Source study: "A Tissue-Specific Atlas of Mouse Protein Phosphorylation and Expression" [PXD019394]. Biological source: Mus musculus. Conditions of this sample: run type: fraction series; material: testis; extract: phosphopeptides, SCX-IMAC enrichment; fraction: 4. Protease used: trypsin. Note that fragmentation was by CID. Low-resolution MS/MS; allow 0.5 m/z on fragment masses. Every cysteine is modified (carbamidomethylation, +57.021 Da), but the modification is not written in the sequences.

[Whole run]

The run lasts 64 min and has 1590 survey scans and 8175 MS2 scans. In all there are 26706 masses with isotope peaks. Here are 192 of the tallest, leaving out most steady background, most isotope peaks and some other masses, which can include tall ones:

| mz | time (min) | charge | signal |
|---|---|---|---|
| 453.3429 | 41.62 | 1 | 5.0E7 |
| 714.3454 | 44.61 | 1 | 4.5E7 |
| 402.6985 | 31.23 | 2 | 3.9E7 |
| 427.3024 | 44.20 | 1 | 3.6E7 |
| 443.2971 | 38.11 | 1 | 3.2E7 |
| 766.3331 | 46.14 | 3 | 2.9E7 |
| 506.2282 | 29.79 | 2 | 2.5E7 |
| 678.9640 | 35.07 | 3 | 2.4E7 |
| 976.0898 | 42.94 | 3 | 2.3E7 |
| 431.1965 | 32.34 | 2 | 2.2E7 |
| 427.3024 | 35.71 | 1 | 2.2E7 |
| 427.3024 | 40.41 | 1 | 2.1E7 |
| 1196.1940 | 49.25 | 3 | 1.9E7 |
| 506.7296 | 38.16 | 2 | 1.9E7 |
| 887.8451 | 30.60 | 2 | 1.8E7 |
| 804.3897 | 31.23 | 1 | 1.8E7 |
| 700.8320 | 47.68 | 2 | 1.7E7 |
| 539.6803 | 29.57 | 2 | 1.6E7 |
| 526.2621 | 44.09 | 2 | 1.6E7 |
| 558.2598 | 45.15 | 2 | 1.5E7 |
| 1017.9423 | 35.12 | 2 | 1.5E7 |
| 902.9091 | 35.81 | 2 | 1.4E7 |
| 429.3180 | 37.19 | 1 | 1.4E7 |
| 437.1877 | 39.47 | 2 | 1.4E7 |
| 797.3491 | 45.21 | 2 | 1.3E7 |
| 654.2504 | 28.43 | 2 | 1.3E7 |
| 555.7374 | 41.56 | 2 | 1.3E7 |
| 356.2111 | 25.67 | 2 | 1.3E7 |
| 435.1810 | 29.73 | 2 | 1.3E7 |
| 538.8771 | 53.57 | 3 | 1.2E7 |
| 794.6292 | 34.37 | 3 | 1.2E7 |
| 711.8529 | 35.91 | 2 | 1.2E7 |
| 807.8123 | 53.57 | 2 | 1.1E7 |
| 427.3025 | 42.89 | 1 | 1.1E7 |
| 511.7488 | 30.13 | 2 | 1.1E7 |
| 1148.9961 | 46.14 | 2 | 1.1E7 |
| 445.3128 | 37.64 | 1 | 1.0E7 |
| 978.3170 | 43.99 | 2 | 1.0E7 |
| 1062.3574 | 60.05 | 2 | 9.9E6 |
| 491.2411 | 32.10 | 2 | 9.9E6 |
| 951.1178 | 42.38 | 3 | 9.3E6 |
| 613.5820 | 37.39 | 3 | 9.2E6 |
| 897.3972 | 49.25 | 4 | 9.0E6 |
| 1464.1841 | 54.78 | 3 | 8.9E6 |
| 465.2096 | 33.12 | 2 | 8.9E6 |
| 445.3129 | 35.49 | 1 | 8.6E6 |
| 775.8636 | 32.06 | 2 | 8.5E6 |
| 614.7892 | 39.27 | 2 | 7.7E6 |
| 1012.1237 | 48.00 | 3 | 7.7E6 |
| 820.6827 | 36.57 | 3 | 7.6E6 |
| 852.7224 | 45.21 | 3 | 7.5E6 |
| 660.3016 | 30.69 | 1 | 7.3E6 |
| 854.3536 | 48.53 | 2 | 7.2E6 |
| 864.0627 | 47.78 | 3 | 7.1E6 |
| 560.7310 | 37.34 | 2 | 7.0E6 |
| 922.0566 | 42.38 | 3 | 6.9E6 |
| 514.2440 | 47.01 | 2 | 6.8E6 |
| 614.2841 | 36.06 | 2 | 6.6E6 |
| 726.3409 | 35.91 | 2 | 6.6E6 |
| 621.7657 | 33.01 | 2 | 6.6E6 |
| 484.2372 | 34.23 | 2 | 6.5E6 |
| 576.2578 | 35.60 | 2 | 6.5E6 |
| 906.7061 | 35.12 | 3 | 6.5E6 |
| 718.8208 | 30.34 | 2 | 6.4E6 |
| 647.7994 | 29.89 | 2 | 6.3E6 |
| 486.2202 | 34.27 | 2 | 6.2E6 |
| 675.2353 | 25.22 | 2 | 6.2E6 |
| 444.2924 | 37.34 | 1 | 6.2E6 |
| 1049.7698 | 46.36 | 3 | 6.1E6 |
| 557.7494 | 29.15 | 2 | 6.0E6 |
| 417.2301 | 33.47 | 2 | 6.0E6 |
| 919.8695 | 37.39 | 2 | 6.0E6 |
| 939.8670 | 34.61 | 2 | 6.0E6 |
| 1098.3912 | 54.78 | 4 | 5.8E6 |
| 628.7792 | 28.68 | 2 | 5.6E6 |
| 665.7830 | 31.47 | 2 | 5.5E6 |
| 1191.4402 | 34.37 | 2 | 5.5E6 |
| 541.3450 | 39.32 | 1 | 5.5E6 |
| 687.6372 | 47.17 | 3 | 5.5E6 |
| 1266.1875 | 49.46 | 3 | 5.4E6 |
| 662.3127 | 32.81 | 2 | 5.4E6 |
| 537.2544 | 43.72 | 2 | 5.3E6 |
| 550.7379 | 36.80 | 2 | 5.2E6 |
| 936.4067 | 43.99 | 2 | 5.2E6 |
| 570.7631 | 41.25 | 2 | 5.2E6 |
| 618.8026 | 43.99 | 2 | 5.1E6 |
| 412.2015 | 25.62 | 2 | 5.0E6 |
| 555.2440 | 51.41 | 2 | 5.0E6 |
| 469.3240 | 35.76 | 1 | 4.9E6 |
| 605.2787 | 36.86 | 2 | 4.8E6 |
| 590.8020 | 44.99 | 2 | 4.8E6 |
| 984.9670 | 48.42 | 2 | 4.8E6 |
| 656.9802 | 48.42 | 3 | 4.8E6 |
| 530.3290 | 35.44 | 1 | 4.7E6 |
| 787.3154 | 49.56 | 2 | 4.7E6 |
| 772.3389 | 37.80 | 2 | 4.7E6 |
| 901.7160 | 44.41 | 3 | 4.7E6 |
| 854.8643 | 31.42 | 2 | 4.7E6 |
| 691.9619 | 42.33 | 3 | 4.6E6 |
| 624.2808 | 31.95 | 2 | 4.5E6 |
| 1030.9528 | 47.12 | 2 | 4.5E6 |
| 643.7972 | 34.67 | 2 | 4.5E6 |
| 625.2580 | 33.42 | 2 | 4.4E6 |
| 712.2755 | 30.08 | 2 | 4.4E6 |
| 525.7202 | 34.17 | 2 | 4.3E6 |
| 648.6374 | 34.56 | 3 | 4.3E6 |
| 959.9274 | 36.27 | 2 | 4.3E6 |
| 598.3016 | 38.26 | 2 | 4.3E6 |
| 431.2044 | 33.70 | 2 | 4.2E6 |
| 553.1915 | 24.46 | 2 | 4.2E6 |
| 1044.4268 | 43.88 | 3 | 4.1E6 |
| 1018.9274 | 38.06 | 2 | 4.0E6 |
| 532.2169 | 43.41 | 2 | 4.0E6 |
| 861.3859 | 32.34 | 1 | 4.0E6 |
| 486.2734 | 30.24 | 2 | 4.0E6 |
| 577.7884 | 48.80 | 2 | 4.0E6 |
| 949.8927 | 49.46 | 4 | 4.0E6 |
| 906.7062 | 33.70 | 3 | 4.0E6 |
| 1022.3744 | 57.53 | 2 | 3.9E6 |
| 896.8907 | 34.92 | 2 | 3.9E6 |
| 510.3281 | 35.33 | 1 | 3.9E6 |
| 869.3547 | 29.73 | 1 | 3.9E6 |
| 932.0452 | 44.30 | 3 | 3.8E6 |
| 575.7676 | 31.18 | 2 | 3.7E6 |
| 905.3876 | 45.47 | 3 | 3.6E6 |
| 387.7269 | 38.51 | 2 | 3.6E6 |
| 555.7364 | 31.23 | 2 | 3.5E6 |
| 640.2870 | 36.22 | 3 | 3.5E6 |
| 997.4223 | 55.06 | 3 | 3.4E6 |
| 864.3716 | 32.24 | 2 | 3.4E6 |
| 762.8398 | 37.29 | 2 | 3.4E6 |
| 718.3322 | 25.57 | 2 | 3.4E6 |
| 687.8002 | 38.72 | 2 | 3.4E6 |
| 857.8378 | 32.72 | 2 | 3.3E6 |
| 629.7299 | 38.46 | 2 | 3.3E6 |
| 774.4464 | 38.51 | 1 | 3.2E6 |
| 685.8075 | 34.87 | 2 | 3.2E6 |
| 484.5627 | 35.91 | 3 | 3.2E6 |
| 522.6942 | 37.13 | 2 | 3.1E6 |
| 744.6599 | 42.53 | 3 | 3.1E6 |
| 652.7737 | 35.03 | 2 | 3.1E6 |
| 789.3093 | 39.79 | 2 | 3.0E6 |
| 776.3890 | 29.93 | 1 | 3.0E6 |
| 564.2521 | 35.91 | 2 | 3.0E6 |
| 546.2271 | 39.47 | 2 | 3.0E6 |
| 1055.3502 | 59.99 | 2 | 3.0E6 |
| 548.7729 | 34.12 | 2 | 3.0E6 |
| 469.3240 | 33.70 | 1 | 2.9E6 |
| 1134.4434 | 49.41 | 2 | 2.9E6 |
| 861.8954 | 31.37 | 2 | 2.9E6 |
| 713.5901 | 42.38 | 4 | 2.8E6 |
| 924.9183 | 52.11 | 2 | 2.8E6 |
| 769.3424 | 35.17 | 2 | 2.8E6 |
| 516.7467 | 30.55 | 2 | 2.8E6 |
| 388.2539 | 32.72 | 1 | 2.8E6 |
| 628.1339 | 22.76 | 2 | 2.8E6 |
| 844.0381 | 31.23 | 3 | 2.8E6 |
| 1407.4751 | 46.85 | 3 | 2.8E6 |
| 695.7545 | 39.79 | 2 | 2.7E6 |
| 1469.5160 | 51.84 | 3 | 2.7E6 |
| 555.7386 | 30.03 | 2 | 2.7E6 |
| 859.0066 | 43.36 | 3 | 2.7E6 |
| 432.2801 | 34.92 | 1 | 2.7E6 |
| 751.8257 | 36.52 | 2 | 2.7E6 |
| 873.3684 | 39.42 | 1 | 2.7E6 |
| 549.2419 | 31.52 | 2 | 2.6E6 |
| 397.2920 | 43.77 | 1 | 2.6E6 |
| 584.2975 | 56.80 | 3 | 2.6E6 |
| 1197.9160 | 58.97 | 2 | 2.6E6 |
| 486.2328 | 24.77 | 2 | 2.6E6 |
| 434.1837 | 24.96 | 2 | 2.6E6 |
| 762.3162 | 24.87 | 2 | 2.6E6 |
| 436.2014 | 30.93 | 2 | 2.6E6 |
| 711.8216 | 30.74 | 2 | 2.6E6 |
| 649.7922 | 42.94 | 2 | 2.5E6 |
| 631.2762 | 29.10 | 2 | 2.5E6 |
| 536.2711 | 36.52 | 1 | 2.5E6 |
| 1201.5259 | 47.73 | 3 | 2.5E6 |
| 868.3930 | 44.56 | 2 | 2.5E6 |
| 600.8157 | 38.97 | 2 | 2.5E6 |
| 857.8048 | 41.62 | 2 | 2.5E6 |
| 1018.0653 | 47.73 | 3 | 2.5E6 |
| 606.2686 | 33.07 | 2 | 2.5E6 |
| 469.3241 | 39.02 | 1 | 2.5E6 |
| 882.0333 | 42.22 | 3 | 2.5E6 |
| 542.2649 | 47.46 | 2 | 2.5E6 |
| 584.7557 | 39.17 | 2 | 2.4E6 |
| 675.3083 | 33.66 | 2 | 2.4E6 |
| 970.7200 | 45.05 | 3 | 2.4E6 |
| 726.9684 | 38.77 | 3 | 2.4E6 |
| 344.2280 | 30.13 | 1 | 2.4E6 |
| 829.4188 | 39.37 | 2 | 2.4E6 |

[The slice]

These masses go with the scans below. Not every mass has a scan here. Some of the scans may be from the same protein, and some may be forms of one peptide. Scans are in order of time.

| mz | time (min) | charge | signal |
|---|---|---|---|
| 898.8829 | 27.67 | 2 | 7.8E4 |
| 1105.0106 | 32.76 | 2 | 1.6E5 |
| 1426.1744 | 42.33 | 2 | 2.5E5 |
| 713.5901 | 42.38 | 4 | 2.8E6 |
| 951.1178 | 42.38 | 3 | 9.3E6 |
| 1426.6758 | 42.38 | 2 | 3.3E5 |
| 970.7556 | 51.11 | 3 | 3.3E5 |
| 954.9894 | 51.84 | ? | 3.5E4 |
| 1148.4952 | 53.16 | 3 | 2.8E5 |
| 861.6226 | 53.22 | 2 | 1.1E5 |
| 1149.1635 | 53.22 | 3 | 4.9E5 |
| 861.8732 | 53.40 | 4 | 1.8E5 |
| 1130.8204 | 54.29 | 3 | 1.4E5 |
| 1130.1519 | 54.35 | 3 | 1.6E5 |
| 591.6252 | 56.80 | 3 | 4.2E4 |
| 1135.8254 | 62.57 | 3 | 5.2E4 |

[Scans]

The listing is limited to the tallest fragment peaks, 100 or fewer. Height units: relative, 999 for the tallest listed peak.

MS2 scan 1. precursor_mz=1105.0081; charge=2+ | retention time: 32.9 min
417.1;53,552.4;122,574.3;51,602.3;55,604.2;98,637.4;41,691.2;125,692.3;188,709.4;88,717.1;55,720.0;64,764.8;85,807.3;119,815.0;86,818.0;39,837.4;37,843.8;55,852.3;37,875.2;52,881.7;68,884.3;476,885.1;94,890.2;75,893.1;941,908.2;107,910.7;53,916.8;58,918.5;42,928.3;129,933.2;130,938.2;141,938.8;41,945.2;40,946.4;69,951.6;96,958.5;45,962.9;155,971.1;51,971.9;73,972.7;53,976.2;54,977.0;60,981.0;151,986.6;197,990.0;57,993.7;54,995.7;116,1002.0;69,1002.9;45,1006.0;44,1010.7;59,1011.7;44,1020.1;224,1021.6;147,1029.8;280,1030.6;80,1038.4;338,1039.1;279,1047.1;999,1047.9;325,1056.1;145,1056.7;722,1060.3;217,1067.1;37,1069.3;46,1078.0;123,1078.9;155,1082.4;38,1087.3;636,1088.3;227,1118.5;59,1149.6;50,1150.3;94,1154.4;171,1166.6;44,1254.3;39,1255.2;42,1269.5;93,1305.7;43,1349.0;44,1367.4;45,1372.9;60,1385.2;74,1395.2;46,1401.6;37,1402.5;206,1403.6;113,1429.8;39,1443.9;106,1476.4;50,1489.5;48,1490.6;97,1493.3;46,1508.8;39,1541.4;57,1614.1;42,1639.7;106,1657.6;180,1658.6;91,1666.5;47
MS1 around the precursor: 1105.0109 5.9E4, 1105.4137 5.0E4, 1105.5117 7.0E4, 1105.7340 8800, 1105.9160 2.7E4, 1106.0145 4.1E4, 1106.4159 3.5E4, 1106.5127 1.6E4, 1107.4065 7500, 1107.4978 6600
Peptide: AVSS(ph)PPTSPRPGSAATISSSASN
Estimated probability: 65%
Could also be: AVSSPPTS(ph)PRPGSAATISSSASN, probability 20%; AVS(ph)SPPTSPRPGSAATISSSASN, probability 5%; AVSSPPT(ph)SPRPGSAATISSSASN, probability 5%
Localization is not certain.
Ions assigned, taking the likeliest candidate:
893.1,y(19)^2+
1039.1,b(22)^2+
1060.3,b(10)
1402.5,y(15)
692.3,a(7)
1657.6,b(17)
1056.1,precursor-98^2+
807.3,b(8)
1403.6,y(15) 13C
908.2,y(10)
1639.7,b(17)-18
1658.6,b(17) 13C
709.4,b(8)-98
890.2,y(10)-18
946.4,b(21)-98^2+
990.0,b(22)-98^2+
1149.6,y(13)
1489.5,y(16)
1305.7,y(14)
837.4,y(9)

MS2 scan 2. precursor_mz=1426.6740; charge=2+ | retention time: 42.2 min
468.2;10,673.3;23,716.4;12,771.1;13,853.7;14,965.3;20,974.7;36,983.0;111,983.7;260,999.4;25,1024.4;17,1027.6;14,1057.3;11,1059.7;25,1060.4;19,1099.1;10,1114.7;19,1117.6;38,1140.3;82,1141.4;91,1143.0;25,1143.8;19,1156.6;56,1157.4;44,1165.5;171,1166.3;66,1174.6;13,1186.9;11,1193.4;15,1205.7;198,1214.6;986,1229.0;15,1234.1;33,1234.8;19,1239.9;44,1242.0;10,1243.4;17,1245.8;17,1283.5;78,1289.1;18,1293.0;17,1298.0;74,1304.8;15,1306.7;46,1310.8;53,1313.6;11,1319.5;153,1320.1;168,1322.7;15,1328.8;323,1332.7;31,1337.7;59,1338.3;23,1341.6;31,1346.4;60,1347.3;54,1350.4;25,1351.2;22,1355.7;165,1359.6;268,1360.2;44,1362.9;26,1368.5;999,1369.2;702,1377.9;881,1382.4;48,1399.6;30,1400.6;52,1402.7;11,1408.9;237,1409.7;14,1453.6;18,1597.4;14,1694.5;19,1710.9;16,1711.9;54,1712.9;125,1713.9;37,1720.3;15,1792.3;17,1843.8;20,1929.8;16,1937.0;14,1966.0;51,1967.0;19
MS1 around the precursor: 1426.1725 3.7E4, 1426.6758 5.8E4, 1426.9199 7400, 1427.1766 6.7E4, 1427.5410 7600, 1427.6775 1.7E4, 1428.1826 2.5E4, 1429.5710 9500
Peptide: AVSS(ph)PPTS(ph)PRPGSAATISSSASNIVPPR selected as M+1
Estimated probability: 65%
Could also be: AVSSPPT(ph)S(ph)PRPGSAATISSSASNIVPPR selected as M+1, probability 10%; AVS(ph)SPPTS(ph)PRPGSAATISSSASNIVPPR selected as M+1, probability 5%
Localization is not certain.
Ions assigned, taking the likeliest candidate:
1214.6,y(24)^2+
1328.8,y(13)
1165.5,y(23)^2+ or y(24)-98^2+
983.0,y(20)^2+
1140.3,b(10)
1283.5,b(13)-98
1156.6,y(23)-18^2+
1711.9,y(18)
1310.8,y(13)-18
1399.6,y(14)

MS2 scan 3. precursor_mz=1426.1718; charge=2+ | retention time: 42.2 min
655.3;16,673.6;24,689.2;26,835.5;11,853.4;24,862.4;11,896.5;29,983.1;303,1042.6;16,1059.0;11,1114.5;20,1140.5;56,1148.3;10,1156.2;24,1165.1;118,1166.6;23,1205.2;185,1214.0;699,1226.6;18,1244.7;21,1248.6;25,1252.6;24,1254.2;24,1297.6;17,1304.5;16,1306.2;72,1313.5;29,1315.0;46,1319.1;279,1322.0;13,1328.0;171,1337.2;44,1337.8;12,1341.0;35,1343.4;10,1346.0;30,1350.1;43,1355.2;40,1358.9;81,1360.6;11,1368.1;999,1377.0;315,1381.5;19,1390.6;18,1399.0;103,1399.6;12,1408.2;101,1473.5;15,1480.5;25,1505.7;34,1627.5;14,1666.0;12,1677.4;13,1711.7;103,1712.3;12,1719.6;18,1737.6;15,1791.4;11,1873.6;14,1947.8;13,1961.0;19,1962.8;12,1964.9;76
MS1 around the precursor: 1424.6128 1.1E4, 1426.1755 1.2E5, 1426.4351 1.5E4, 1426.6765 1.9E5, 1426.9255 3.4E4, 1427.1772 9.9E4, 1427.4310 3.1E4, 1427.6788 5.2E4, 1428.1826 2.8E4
Peptide: AVSS(ph)PPTS(ph)PRPGSAATISSSASNIVPPR
Estimated probability: 80%
Ions assigned:
1214.0,y(24)^2+
1377.0,precursor-98^2+
983.1,y(20)^2+
1205.2,y(24)-18^2+
1165.1,y(24)-98^2+
1711.7,y(18)
1964.9,y(20)
1140.5,b(10)
1341.0,y(26)^2+
1248.6,y(25)-98^2+
853.4,y(8)
1114.5,y(11)

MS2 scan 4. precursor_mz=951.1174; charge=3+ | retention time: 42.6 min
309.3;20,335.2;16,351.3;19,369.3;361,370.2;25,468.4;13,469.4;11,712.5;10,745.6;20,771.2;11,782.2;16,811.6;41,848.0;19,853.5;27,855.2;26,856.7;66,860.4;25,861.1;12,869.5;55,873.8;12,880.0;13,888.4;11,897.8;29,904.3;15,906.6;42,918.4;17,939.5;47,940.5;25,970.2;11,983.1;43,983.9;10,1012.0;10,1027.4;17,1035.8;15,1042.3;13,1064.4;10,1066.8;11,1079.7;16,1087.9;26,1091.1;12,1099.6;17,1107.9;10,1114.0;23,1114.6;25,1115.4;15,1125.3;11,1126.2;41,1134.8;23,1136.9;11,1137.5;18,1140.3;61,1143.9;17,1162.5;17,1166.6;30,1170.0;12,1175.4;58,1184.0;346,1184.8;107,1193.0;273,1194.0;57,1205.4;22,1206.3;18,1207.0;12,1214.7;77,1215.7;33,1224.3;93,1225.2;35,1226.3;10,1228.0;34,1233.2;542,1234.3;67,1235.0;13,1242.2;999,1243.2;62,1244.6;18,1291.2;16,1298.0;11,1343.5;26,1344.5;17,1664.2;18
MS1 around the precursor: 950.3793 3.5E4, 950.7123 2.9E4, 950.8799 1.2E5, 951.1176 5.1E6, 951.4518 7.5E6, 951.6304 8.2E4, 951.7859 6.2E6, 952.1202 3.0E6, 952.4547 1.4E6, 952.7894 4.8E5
Peptide: AVSS(ph)PPTS(ph)PRPGSAATISSSASNIVPPR
Estimated probability: 60%
Could also be: AVS(ph)SPPTS(ph)PRPGSAATISSSASNIVPPR, probability 10%; AVSSPPT(ph)S(ph)PRPGSAATISSSASNIVPPR, probability 5%
Localization is not certain.
Ions assigned, taking the likeliest candidate:
1242.2,b(25)^2+
1233.2,b(25)-18^2+
369.3,y(3)
1184.0,b(24)-18^2+ or b(24)-17^2+
1193.0,b(24)^2+ or b(25)-98^2+
856.7,y(18)^2+
1140.3,b(10)
983.1,y(20)^2+
853.5,y(8)
860.4,b(17)-18^2+
370.2,y(3) 13C
1114.6,y(11)

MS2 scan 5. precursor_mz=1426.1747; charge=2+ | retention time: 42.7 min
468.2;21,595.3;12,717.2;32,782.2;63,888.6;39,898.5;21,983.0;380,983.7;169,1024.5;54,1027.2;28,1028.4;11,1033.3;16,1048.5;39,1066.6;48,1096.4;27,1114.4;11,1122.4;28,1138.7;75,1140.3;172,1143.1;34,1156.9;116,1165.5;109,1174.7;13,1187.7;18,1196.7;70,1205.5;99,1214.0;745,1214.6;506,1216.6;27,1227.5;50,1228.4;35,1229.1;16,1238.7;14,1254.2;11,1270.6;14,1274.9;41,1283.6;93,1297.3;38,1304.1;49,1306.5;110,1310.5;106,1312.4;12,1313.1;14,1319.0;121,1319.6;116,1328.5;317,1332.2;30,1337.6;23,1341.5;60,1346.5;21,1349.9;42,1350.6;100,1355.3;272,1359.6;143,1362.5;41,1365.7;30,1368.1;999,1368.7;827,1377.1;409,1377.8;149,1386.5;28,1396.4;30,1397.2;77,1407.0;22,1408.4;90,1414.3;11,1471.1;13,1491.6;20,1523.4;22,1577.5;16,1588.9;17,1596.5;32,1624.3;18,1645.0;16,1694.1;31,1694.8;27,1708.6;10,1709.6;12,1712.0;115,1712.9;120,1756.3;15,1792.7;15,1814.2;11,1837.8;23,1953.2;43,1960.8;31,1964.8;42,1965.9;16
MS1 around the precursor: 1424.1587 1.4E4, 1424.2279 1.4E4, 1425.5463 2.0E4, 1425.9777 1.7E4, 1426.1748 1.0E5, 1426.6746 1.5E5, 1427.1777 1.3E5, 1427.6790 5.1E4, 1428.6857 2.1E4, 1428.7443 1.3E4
Peptide: AVSS(ph)PPTS(ph)PRPGSAATISSSASNIVPPR
Estimated probability: 85%
Could also be: AVS(ph)SPPTS(ph)PRPGSAATISSSASNIVPPR, probability 5%; AVSSPPT(ph)S(ph)PRPGSAATISSSASNIVPPR, probability 5%
Localization is not certain.
Ions assigned, taking the likeliest candidate:
1214.0,y(24)^2+
1377.1,precursor-98^2+
983.0,y(20)^2+
1328.5,y(13)
1140.3,b(10)
1712.9,y(18) 13C
1156.9,y(23)-18^2+ or y(23)-17^2+
1712.0,y(18)
1165.5,y(23)^2+ or y(24)-98^2+
1310.5,y(13)-18
1205.5,y(24)-18^2+ or y(24)-17^2+
1283.6,b(13)-98
782.2,y(7)
1227.5,y(12)
1066.6,y(21)^2+
1964.8,y(20)
1228.4,y(12) 13C
1122.4,b(10)-18
1096.4,y(11)-18
1523.4,b(15)
468.2,y(4)
1965.9,y(20) 13C
1114.4,y(11)

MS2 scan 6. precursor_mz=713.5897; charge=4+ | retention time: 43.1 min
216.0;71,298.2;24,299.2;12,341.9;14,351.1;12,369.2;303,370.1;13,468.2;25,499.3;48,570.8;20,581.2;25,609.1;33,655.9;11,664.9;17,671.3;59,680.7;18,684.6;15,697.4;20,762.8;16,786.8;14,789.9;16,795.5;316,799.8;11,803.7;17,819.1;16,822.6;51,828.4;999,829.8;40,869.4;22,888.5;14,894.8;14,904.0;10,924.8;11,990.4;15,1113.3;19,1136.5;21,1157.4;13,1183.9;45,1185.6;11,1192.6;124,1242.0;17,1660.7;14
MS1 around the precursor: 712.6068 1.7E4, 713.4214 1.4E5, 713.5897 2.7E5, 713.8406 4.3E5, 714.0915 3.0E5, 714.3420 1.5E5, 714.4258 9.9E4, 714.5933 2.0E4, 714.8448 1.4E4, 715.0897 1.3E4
Peptide: AVSS(ph)PPTS(ph)PRPGSAATISSSASNIVPPR
Estimated probability: 25%
Could also be: AVS(ph)S(ph)PPTSPRPGSAATISSSASNIVPPR, probability 10%; AVSS(ph)PPTSPRPGS(ph)AATISSSASNIVPPR, probability 5%; AVS(ph)SPPTS(ph)PRPGSAATISSSASNIVPPR, probability 5%
Localization is not certain.
Ions assigned, taking the likeliest candidate:
369.2,y(3)
1192.6,b(24)^2+
581.2,y(5)
468.2,y(4)
370.1,y(3) 13C

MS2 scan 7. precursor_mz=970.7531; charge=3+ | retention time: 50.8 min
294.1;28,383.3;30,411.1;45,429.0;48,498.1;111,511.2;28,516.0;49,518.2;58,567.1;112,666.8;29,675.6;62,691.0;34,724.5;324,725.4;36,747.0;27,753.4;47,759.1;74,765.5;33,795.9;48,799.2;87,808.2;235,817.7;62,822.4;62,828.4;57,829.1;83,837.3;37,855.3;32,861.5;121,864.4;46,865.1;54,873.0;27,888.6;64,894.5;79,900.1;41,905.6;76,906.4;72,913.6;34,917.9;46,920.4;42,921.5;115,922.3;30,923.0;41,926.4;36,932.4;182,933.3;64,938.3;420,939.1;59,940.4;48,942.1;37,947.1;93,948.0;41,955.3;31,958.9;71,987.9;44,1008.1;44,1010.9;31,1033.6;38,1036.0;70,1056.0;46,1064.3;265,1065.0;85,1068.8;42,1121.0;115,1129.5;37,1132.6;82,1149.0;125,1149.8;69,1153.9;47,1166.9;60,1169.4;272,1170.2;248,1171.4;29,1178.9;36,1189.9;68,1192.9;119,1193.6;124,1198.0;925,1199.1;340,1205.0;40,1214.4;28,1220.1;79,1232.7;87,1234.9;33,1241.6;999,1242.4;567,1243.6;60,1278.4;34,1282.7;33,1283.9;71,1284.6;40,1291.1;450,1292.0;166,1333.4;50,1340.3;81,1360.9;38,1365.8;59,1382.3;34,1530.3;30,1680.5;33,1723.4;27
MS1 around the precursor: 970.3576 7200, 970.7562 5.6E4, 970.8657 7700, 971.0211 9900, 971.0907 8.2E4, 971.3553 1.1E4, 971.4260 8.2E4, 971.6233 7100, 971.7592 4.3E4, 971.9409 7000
Peptide: ETVVSGPLGVEDIS(ph)PSMS(ph)PDDKSFTR
Estimated probability: 80%
Could also be: ETVVSGPLGVEDIS(ph)PSMSPDDKS(ph)FTR, probability 10%
Localization is not certain.
Ions assigned, taking the likeliest candidate:
1241.6,y(22)^2+
1198.0,y(21)^2+
1291.1,y(23)^2+
938.3,precursor-98^3+
724.5,y(12)^2+
1169.4,y(20)^2+
1064.3,y(18)^2+
808.2,y(13)^2+
1149.0,y(21)-98^2+
861.5,y(23)^3+ or y(24)-98^3+
1192.9,y(22)-98^2+ or b(22)-17^2+
1121.0,y(19)^2+
921.5,b(10)-18
567.1,y(9)^2+
498.1,b(5)-18
1232.7,y(22)-18^2+
1132.6,y(9)
1036.0,y(17)^2+
1365.8,b(14)-98
753.4,y(6)
864.4,y(14)^2+
765.5,b(8)-18
922.3,b(10)-18 13C
873.0,y(15)-98^2+

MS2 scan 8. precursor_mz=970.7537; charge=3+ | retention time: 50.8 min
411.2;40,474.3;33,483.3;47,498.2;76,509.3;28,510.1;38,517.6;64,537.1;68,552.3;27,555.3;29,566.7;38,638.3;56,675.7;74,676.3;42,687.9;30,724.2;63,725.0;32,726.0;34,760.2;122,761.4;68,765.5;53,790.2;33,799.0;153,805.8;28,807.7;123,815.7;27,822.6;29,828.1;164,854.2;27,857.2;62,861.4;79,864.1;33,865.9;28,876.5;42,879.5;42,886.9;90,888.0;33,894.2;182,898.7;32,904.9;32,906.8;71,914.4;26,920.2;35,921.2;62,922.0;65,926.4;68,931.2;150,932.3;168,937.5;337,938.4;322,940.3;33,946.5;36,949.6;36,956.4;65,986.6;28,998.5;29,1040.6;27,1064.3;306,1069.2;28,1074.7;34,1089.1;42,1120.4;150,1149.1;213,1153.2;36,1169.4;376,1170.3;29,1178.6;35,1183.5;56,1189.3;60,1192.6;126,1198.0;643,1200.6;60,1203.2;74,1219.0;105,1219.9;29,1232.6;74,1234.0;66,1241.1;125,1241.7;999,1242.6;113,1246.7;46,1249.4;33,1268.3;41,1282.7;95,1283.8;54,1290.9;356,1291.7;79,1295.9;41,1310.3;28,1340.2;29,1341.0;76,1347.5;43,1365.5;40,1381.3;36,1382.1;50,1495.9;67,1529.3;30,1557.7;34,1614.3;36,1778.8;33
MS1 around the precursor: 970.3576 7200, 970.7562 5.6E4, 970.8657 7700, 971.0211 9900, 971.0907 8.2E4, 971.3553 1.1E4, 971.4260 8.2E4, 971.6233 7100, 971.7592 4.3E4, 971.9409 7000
Peptide: ETVVSGPLGVEDIS(ph)PSMS(ph)PDDKSFTR
Estimated probability: 95%
Ions assigned:
1241.7,y(22)^2+
1198.0,y(21)^2+
1169.4,y(20)^2+
1290.9,y(23)^2+
1064.3,y(18)^2+
1149.1,y(21)-98^2+
894.2,y(24)^3+
828.1,y(22)^3+
799.0,y(13)-18^2+ or y(21)^3+
1120.4,y(20)-98^2+
807.7,y(13)^2+
498.2,b(5)-18
1183.5,b(12)
638.3,y(5)
411.2,b(4)-18
510.1,y(4)
1778.8,b(17)
555.3,b(6)-18

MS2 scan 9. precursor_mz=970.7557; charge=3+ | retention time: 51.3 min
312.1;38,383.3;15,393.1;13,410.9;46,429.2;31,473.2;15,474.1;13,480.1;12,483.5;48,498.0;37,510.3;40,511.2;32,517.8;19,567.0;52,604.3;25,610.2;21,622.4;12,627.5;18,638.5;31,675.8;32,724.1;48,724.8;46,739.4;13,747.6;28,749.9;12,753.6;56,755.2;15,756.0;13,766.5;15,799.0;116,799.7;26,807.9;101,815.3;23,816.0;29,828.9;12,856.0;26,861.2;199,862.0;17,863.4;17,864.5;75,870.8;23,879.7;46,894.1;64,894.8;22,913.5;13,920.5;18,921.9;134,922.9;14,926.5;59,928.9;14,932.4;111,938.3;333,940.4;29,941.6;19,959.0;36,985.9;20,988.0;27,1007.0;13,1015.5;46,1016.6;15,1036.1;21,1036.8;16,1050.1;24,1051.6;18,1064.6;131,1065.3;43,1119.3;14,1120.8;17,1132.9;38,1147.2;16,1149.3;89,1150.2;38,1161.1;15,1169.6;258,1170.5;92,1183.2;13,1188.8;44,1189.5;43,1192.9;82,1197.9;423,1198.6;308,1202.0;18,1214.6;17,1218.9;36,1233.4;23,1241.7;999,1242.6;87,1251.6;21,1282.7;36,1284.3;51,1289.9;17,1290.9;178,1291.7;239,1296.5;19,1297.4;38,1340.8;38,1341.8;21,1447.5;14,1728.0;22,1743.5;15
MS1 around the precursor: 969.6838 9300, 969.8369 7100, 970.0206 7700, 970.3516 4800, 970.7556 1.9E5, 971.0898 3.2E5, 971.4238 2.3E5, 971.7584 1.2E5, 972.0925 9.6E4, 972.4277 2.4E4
Same precursor as scan 8. Recurring here: scan 8's y(4), y(5), y(13)^2+, y(18)^2+, y(20)^2+, y(21)^2+, y(22)^2+ and y(23)^2+.
Peptide: ETVVSGPLGVEDIS(ph)PSMS(ph)PDDKSFTR
Estimated probability: 95%
Ions assigned:
1241.7,y(22)^2+
1197.9,y(21)^2+
938.3,precursor-98^3+
1169.6,y(20)^2+
861.2,y(23)^3+
1290.9,y(23)^2+
921.9,y(15)^2+
1064.6,y(18)^2+
799.0,y(13)-18^2+ or y(21)^3+
807.9,y(13)^2+
1149.3,y(21)-98^2+
1192.9,y(22)-98^2+ or b(22)-17^2+
864.5,y(14)^2+
483.5,y(8)^2+
1015.5,y(18)-98^2+
510.3,y(4)
1340.8,y(24)^2+
429.2,b(4)
638.5,y(5)
1036.1,y(17)^2+

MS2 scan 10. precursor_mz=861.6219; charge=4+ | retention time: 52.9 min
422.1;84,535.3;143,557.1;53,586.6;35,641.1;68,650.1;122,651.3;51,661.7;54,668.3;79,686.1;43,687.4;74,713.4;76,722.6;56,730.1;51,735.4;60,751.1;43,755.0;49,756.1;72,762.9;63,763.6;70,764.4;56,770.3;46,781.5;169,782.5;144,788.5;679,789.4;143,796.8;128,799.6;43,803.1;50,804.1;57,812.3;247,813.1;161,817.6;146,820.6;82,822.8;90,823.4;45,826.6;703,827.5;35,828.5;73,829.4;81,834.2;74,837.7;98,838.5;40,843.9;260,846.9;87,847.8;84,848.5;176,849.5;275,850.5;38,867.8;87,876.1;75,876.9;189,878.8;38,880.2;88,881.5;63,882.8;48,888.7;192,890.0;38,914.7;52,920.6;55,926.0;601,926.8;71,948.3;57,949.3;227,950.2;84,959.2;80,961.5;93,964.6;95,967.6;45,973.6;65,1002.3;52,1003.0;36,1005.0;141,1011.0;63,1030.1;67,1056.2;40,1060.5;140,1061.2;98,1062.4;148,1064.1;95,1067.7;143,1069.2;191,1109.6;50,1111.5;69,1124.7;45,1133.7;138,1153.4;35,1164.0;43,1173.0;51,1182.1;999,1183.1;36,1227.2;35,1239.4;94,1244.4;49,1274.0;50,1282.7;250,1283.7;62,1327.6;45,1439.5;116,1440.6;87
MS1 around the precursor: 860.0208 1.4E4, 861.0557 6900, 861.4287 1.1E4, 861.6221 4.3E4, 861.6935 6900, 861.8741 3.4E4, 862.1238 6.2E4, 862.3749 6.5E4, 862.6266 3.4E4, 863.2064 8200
Peptide: ENPVLDIVSNPEQSAVEQGDS(ph)NSS(ph)FNEHLK
Estimated probability: 40%
Could also be: ENPVLDIVSNPEQSAVEQGDS(ph)NS(ph)SFNEHLK, probability 35%; ENPVLDIVSNPEQSAVEQGDSNS(ph)S(ph)FNEHLK, probability 25%
Localization is not certain.
Ions assigned, taking the likeliest candidate:
1182.1,y(20)^2+
826.6,y(21)^3+
788.5,y(20)^3+ or b(15)-18^2+
926.0,y(15)^2+
1282.7,y(22)^2+
888.7,y(23)^3+
1069.2,y(18)^2+
781.5,b(7)
535.3,b(5)-18
1067.7,y(28)^3+
1005.0,y(17)^2+
1133.7,y(19)^2+
964.6,y(25)^3+
1239.4,y(21)^2+
961.5,y(16)^2+
846.9,b(16)^2+
668.3,b(6)
762.9,y(13)-98^2+
967.6,b(9)

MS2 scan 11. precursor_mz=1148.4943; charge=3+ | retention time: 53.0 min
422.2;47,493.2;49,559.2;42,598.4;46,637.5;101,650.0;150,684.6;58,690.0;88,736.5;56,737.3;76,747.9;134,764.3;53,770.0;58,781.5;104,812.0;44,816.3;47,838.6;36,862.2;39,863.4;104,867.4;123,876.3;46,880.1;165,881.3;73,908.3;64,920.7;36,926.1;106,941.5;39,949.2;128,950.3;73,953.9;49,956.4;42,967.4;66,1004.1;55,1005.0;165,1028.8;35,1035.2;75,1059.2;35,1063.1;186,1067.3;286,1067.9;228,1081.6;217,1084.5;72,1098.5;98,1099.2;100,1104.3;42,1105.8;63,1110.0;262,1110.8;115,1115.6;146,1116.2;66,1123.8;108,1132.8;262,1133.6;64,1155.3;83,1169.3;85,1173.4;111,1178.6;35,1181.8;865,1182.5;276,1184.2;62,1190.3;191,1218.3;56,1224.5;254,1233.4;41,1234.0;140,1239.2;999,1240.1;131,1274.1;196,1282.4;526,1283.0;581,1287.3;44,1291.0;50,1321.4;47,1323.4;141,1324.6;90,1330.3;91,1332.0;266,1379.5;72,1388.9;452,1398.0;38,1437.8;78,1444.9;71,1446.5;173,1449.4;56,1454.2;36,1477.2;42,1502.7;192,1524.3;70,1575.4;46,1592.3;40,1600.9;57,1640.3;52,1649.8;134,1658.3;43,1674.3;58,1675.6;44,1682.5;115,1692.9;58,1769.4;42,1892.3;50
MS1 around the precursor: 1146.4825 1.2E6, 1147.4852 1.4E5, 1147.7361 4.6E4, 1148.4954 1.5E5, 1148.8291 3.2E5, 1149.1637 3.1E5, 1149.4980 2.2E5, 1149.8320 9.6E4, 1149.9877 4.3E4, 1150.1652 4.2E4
Peptide: ENPVLDIVSNPEQSAVEQGDSNS(ph)S(ph)FNEHLK
Estimated probability: 40%
Could also be: ENPVLDIVSNPEQSAVEQGDS(ph)NSS(ph)FNEHLK, probability 30%; ENPVLDIVSNPEQSAVEQGDS(ph)NS(ph)SFNEHLK, probability 25%
Localization is not certain.
Ions assigned, taking the likeliest candidate:
1239.2,y(21)^2+
1181.8,y(20)^2+
1282.4,y(22)^2+
1388.9,y(24)^2+
1332.0,y(23)^2+
1224.5,y(10)-98
1081.6,b(10)
1502.7,y(26)^2+
1190.3,y(21)-98^2+
1446.5,y(25)^2+
1005.0,y(17)^2+
747.9,y(12)^2+
926.1,y(15)^2+
781.5,b(7)
863.4,b(8)-17
1084.5,y(19)-98^2+
1524.3,b(27)^2+
967.4,b(9)
1692.9,b(16)
1004.1,b(19)^2+
764.3,b(7)-17
422.2,b(4)-18
876.3,y(14)^2+
1178.6,b(11)

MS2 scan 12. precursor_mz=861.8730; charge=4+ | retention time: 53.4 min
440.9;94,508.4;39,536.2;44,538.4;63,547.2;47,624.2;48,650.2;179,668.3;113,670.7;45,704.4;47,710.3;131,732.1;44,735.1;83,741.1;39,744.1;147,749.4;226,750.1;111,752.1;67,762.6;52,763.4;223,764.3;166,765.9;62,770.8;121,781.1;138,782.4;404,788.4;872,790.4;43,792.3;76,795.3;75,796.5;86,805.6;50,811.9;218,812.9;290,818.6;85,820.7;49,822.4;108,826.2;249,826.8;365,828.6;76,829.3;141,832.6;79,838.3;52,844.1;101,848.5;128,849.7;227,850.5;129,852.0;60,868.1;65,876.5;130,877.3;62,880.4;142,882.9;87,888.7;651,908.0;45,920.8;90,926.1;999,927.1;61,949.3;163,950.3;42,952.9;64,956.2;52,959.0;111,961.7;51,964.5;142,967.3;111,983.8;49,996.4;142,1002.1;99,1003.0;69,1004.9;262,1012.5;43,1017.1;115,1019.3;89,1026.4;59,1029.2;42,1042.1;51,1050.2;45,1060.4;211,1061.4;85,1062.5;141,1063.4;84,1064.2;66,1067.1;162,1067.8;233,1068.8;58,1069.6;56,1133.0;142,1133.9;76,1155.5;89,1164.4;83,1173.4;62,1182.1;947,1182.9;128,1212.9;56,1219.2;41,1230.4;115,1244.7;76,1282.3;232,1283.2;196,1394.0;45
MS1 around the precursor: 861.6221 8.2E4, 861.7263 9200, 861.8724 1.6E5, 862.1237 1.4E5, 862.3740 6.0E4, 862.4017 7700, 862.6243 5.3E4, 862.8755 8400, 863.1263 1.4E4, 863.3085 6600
Peptide: ENPVLDIVSNPEQSAVEQGDS(ph)NSS(ph)FNEHLK selected as M+1
Estimated probability: 40%
Could also be: ENPVLDIVSNPEQSAVEQGDS(ph)NS(ph)SFNEHLK selected as M+1, probability 35%; ENPVLDIVSNPEQSAVEQGDSNS(ph)S(ph)FNEHLK selected as M+1, probability 15%
Localization is not certain.
Ions assigned, taking the likeliest candidate:
926.1,y(15)^2+
1182.1,y(20)^2+
788.4,y(20)^3+ or b(15)-18^2+
888.7,y(23)^3+
782.4,y(20)-18^3+
826.8,y(21)^3+
1004.9,y(17)^2+
763.4,b(7)-18
811.9,y(13)^2+
880.4,b(8)
964.5,y(25)^3+
876.5,y(14)^2+
668.3,b(6)
1155.5,y(9)

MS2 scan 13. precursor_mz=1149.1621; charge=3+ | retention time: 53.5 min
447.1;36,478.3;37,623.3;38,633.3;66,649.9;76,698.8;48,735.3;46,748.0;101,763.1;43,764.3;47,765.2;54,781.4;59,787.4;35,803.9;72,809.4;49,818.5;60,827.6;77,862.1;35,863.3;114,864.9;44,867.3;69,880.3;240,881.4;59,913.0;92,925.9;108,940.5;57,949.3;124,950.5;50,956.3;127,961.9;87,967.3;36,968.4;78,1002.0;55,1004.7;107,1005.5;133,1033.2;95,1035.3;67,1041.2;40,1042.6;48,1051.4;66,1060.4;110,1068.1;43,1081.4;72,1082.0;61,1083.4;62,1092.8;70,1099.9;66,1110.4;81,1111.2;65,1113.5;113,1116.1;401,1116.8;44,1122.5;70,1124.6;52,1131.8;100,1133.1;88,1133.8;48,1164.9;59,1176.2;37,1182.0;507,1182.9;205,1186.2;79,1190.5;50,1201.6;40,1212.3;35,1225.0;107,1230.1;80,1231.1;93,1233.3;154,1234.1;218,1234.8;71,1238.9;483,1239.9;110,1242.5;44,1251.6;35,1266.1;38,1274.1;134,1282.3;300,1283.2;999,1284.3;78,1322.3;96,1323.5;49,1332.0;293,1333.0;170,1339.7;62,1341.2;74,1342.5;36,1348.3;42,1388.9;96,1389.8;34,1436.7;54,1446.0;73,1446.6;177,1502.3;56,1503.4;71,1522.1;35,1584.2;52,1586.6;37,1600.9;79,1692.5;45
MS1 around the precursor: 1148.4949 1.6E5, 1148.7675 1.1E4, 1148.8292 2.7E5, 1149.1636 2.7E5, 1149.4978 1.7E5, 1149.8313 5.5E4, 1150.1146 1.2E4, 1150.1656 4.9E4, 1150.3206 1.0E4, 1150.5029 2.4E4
Peptide: ENPVLDIVSNPEQSAVEQGDS(ph)NSS(ph)FNEHLK selected as M+2
Estimated probability: 25%
Could also be: ENPVLDIVSNPEQSAVEQGDS(ph)NS(ph)SFNEHLK selected as M+2, probability 25%; ENPVLDIVSNPEQSAVEQGDSNS(ph)S(ph)FNEHLK selected as M+2, probability 15%; ENPVLDIVSNPEQS(ph)AVEQGDSNS(ph)SFNEHLK selected as M+2, probability 10%
Localization is not certain.
Ions assigned, taking the likeliest candidate:
1182.0,y(20)^2+
1238.9,y(21)^2+
1116.1,precursor-98^3+
1282.3,y(22)^2+
1332.0,y(23)^2+
880.3,b(8)
956.3,y(17)-98^2+
925.9,y(15)^2+
748.0,y(12)^2+
1322.3,y(10)
1388.9,y(24)^2+
1133.1,y(20)-98^2+
961.9,y(16)^2+
881.4,b(8) 13C
781.4,b(7)
698.8,y(12)-98^2+
764.3,b(7)-17
787.4,y(6)

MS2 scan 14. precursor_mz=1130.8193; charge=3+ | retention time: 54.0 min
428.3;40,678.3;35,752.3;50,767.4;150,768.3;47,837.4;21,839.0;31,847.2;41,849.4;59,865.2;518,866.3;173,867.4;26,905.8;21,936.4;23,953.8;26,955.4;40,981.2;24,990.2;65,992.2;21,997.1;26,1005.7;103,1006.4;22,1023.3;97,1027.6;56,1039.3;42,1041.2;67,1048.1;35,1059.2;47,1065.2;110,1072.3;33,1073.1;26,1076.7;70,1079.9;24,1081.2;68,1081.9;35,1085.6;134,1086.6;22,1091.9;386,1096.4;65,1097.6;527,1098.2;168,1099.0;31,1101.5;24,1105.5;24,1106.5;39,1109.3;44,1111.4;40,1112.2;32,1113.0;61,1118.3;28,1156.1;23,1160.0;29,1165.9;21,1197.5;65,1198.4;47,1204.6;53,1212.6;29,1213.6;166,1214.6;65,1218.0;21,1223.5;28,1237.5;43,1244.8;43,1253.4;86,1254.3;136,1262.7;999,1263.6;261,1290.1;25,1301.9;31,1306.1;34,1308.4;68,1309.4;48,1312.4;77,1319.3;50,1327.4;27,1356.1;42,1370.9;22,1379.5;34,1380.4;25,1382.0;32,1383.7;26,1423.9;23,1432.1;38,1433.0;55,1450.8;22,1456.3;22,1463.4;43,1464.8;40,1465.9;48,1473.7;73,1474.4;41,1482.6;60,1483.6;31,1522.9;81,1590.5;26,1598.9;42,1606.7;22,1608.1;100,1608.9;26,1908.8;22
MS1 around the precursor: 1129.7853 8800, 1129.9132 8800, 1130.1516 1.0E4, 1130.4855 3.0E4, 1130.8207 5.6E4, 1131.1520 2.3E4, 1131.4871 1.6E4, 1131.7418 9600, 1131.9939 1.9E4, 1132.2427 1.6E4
Peptide: RSDS(ph)PEIPFQAATGS(ph)SDGLDSSSSGNSFVGLR selected as M+2
Estimated probability: 45%
Could also be: RSDS(ph)PEIPFQAATGSS(ph)DGLDSSSSGNSFVGLR selected as M+2, probability 25%; RS(ph)DSPEIPFQAATGS(ph)SDGLDSSSSGNSFVGLR selected as M+2, probability 15%; RSDS(ph)PEIPFQAAT(ph)GSSDGLDSSSSGNSFVGLR selected as M+2, probability 5%
Localization is not certain.
Ions assigned, taking the likeliest candidate:
1262.7,y(25)^2+
1097.6,precursor-98^3+
865.2,b(7)
1091.9,y(23)-98^2+
866.3,b(7) 13C
1213.6,y(25)-98^2+ or y(24)^2+
1005.7,y(20)^2+
1023.3,y(10)
1253.4,y(25)-18^2+
1522.9,b(29)^2+
1312.4,y(13)
1473.7,b(29)-98^2+
1308.4,b(11)
1197.5,y(12)
1096.4,b(20)^2+
1482.6,y(15)
849.4,y(8)
1309.4,b(11) 13C
1198.4,y(12) 13C
1109.3,b(9)
1237.5,b(10)
1432.1,y(28)^2+
678.3,y(6)
1379.5,b(12)
1483.6,y(15) 13C
953.8,b(17)^2+
1380.4,b(12) 13C
1423.9,b(28)-98^2+
936.4,y(9)
1006.4,y(10)-17
1908.8,y(19)
905.8,y(19)-98^2+

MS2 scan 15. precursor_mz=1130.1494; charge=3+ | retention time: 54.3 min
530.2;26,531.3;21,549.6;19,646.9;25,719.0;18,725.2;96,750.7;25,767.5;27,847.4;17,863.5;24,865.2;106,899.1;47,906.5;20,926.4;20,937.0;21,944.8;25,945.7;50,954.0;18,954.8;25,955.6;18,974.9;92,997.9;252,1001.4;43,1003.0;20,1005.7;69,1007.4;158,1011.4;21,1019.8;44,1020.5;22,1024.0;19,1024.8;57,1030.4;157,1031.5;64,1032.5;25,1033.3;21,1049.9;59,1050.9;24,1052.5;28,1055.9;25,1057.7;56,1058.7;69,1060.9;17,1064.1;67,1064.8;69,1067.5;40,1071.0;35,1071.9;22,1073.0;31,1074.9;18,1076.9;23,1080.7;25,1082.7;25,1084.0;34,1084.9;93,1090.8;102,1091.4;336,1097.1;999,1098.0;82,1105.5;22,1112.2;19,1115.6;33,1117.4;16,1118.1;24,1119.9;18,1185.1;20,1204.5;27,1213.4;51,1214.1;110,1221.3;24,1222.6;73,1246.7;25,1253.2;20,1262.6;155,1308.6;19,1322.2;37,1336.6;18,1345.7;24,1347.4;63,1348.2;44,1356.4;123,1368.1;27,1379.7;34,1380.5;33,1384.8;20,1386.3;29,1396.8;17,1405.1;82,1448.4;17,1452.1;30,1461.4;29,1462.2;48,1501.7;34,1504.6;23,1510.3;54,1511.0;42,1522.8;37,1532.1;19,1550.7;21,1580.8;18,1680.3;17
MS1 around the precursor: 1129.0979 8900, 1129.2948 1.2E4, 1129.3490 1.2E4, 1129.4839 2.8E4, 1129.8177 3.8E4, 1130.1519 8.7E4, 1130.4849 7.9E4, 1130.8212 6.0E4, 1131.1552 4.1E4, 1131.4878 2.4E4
Peptide: RSDS(ph)PEIPFQAATGSSDGLDSSSS(ph)GNSFVGLR
Estimated probability: 15%
Could also be: RSDS(ph)PEIPFQAATGSSDGLDSS(ph)SSGNSFVGLR, probability 15%; RSDS(ph)PEIPFQAATGSSDGLDSSS(ph)SGNSFVGLR, probability 10%; RSDS(ph)PEIPFQAATGSSDGLDSSSSGNS(ph)FVGLR, probability 10%
Localization is not certain.
Ions assigned, taking the likeliest candidate:
1097.1,precursor-98^3+
1007.4,b(20)-98^2+
1262.6,y(25)^2+
1356.4,b(26)^2+
1214.1,y(24)^2+
865.2,b(7) or b(17)-98^2+
1522.8,b(29)^2+
1379.7,b(12)
1011.4,b(9)-98
926.4,y(18)^2+

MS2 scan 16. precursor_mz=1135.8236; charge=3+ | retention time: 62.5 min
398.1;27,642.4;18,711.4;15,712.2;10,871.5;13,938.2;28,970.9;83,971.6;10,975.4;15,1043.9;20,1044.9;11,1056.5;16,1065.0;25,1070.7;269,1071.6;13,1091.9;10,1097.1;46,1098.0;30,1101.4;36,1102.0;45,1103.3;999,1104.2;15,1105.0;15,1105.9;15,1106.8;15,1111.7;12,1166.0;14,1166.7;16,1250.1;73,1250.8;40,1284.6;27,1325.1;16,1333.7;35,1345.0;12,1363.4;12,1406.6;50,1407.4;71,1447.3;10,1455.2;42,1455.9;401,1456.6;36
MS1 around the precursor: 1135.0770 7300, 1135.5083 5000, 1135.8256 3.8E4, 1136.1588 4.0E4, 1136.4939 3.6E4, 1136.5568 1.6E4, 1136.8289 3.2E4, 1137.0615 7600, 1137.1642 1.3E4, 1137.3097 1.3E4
Peptide: AS(ph)QEPFS(ph)PAEDVMETDLLEGLAANQDRPSK
Estimated probability: 60%
Ions assigned:
1103.3,precursor-98^3+
1455.9,y(26)^2+
970.9,y(26)^3+
1250.1,y(23)^2+
1406.6,y(26)-98^2+
1101.4,y(20)^2+
1333.7,y(24)^2+
398.1,b(4)-98
1284.6,y(24)-98^2+

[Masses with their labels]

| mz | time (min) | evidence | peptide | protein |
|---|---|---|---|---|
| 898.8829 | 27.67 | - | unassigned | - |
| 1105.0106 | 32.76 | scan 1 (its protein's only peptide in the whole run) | AVSS(ph)PPTSPRPGSAATISSSASN (site uncertain) | Srp72 (rests on one peptide) |
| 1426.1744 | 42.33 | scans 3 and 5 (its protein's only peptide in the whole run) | AVSS(ph)PPTS(ph)PRPGSAATISSSASNIVPPR (site uncertain) | Srp72 (rests on one peptide) |
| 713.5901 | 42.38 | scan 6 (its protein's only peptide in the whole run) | AVSS(ph)PPTS(ph)PRPGSAATISSSASNIVPPR (only a guess) | Srp72, if the peptide is right (rests on one peptide) |
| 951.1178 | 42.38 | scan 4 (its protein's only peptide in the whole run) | AVSS(ph)PPTS(ph)PRPGSAATISSSASNIVPPR (uncertain) | Srp72, if the peptide is right (rests on one peptide) |
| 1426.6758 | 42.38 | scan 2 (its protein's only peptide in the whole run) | AVSS(ph)PPTS(ph)PRPGSAATISSSASNIVPPR selected as M+1 (site uncertain) | Srp72 (rests on one peptide) |
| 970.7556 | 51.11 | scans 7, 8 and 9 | ETVVSGPLGVEDIS(ph)PSMS(ph)PDDKSFTR | Tp53bp1 |
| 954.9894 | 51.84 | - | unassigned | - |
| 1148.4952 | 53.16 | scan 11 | ENPVLDIVSNPEQSAVEQGDSNS(ph)S(ph)FNEHLK (site uncertain) | Tp53bp1 |
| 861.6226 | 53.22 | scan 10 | ENPVLDIVSNPEQSAVEQGDS(ph)NSS(ph)FNEHLK (site uncertain) | Tp53bp1 |
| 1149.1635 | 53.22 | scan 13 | ENPVLDIVSNPEQSAVEQGDS(ph)NSS(ph)FNEHLK selected as M+2 (only a guess) | Tp53bp1, if the peptide is right |
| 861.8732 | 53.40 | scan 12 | ENPVLDIVSNPEQSAVEQGDS(ph)NSS(ph)FNEHLK selected as M+1 (site uncertain) | Tp53bp1 |
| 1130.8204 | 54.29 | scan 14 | RSDS(ph)PEIPFQAATGS(ph)SDGLDSSSSGNSFVGLR selected as M+2 (site uncertain) | Tp53bp1 |
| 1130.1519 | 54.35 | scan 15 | RSDS(ph)PEIPFQAATGSSDGLDSSSS(ph)GNSFVGLR (only a guess) | Tp53bp1, if the peptide is right |
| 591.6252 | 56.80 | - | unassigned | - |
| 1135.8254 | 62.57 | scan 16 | AS(ph)QEPFS(ph)PAEDVMETDLLEGLAANQDRPSK (uncertain) | Tp53bp1, if the peptide is right |

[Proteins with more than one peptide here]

- Scans 1, 2 and 5: 2 peptides of Signal recognition particle subunit SRP72 (Srp72, F8VQC1). These scans cover residues 618-645 of its 671 residues. Scans 3, 4 and 6 may belong here too.
- Scans 7, 8, 9, 10, 11, 12 and 14: 3 peptides of TP53-binding protein 1 (Tp53bp1, P70399). These scans cover residues 60-89, 1410-1435 and 1456-1487 of its 1969 residues. Scans 13, 15 and 16 may belong here too.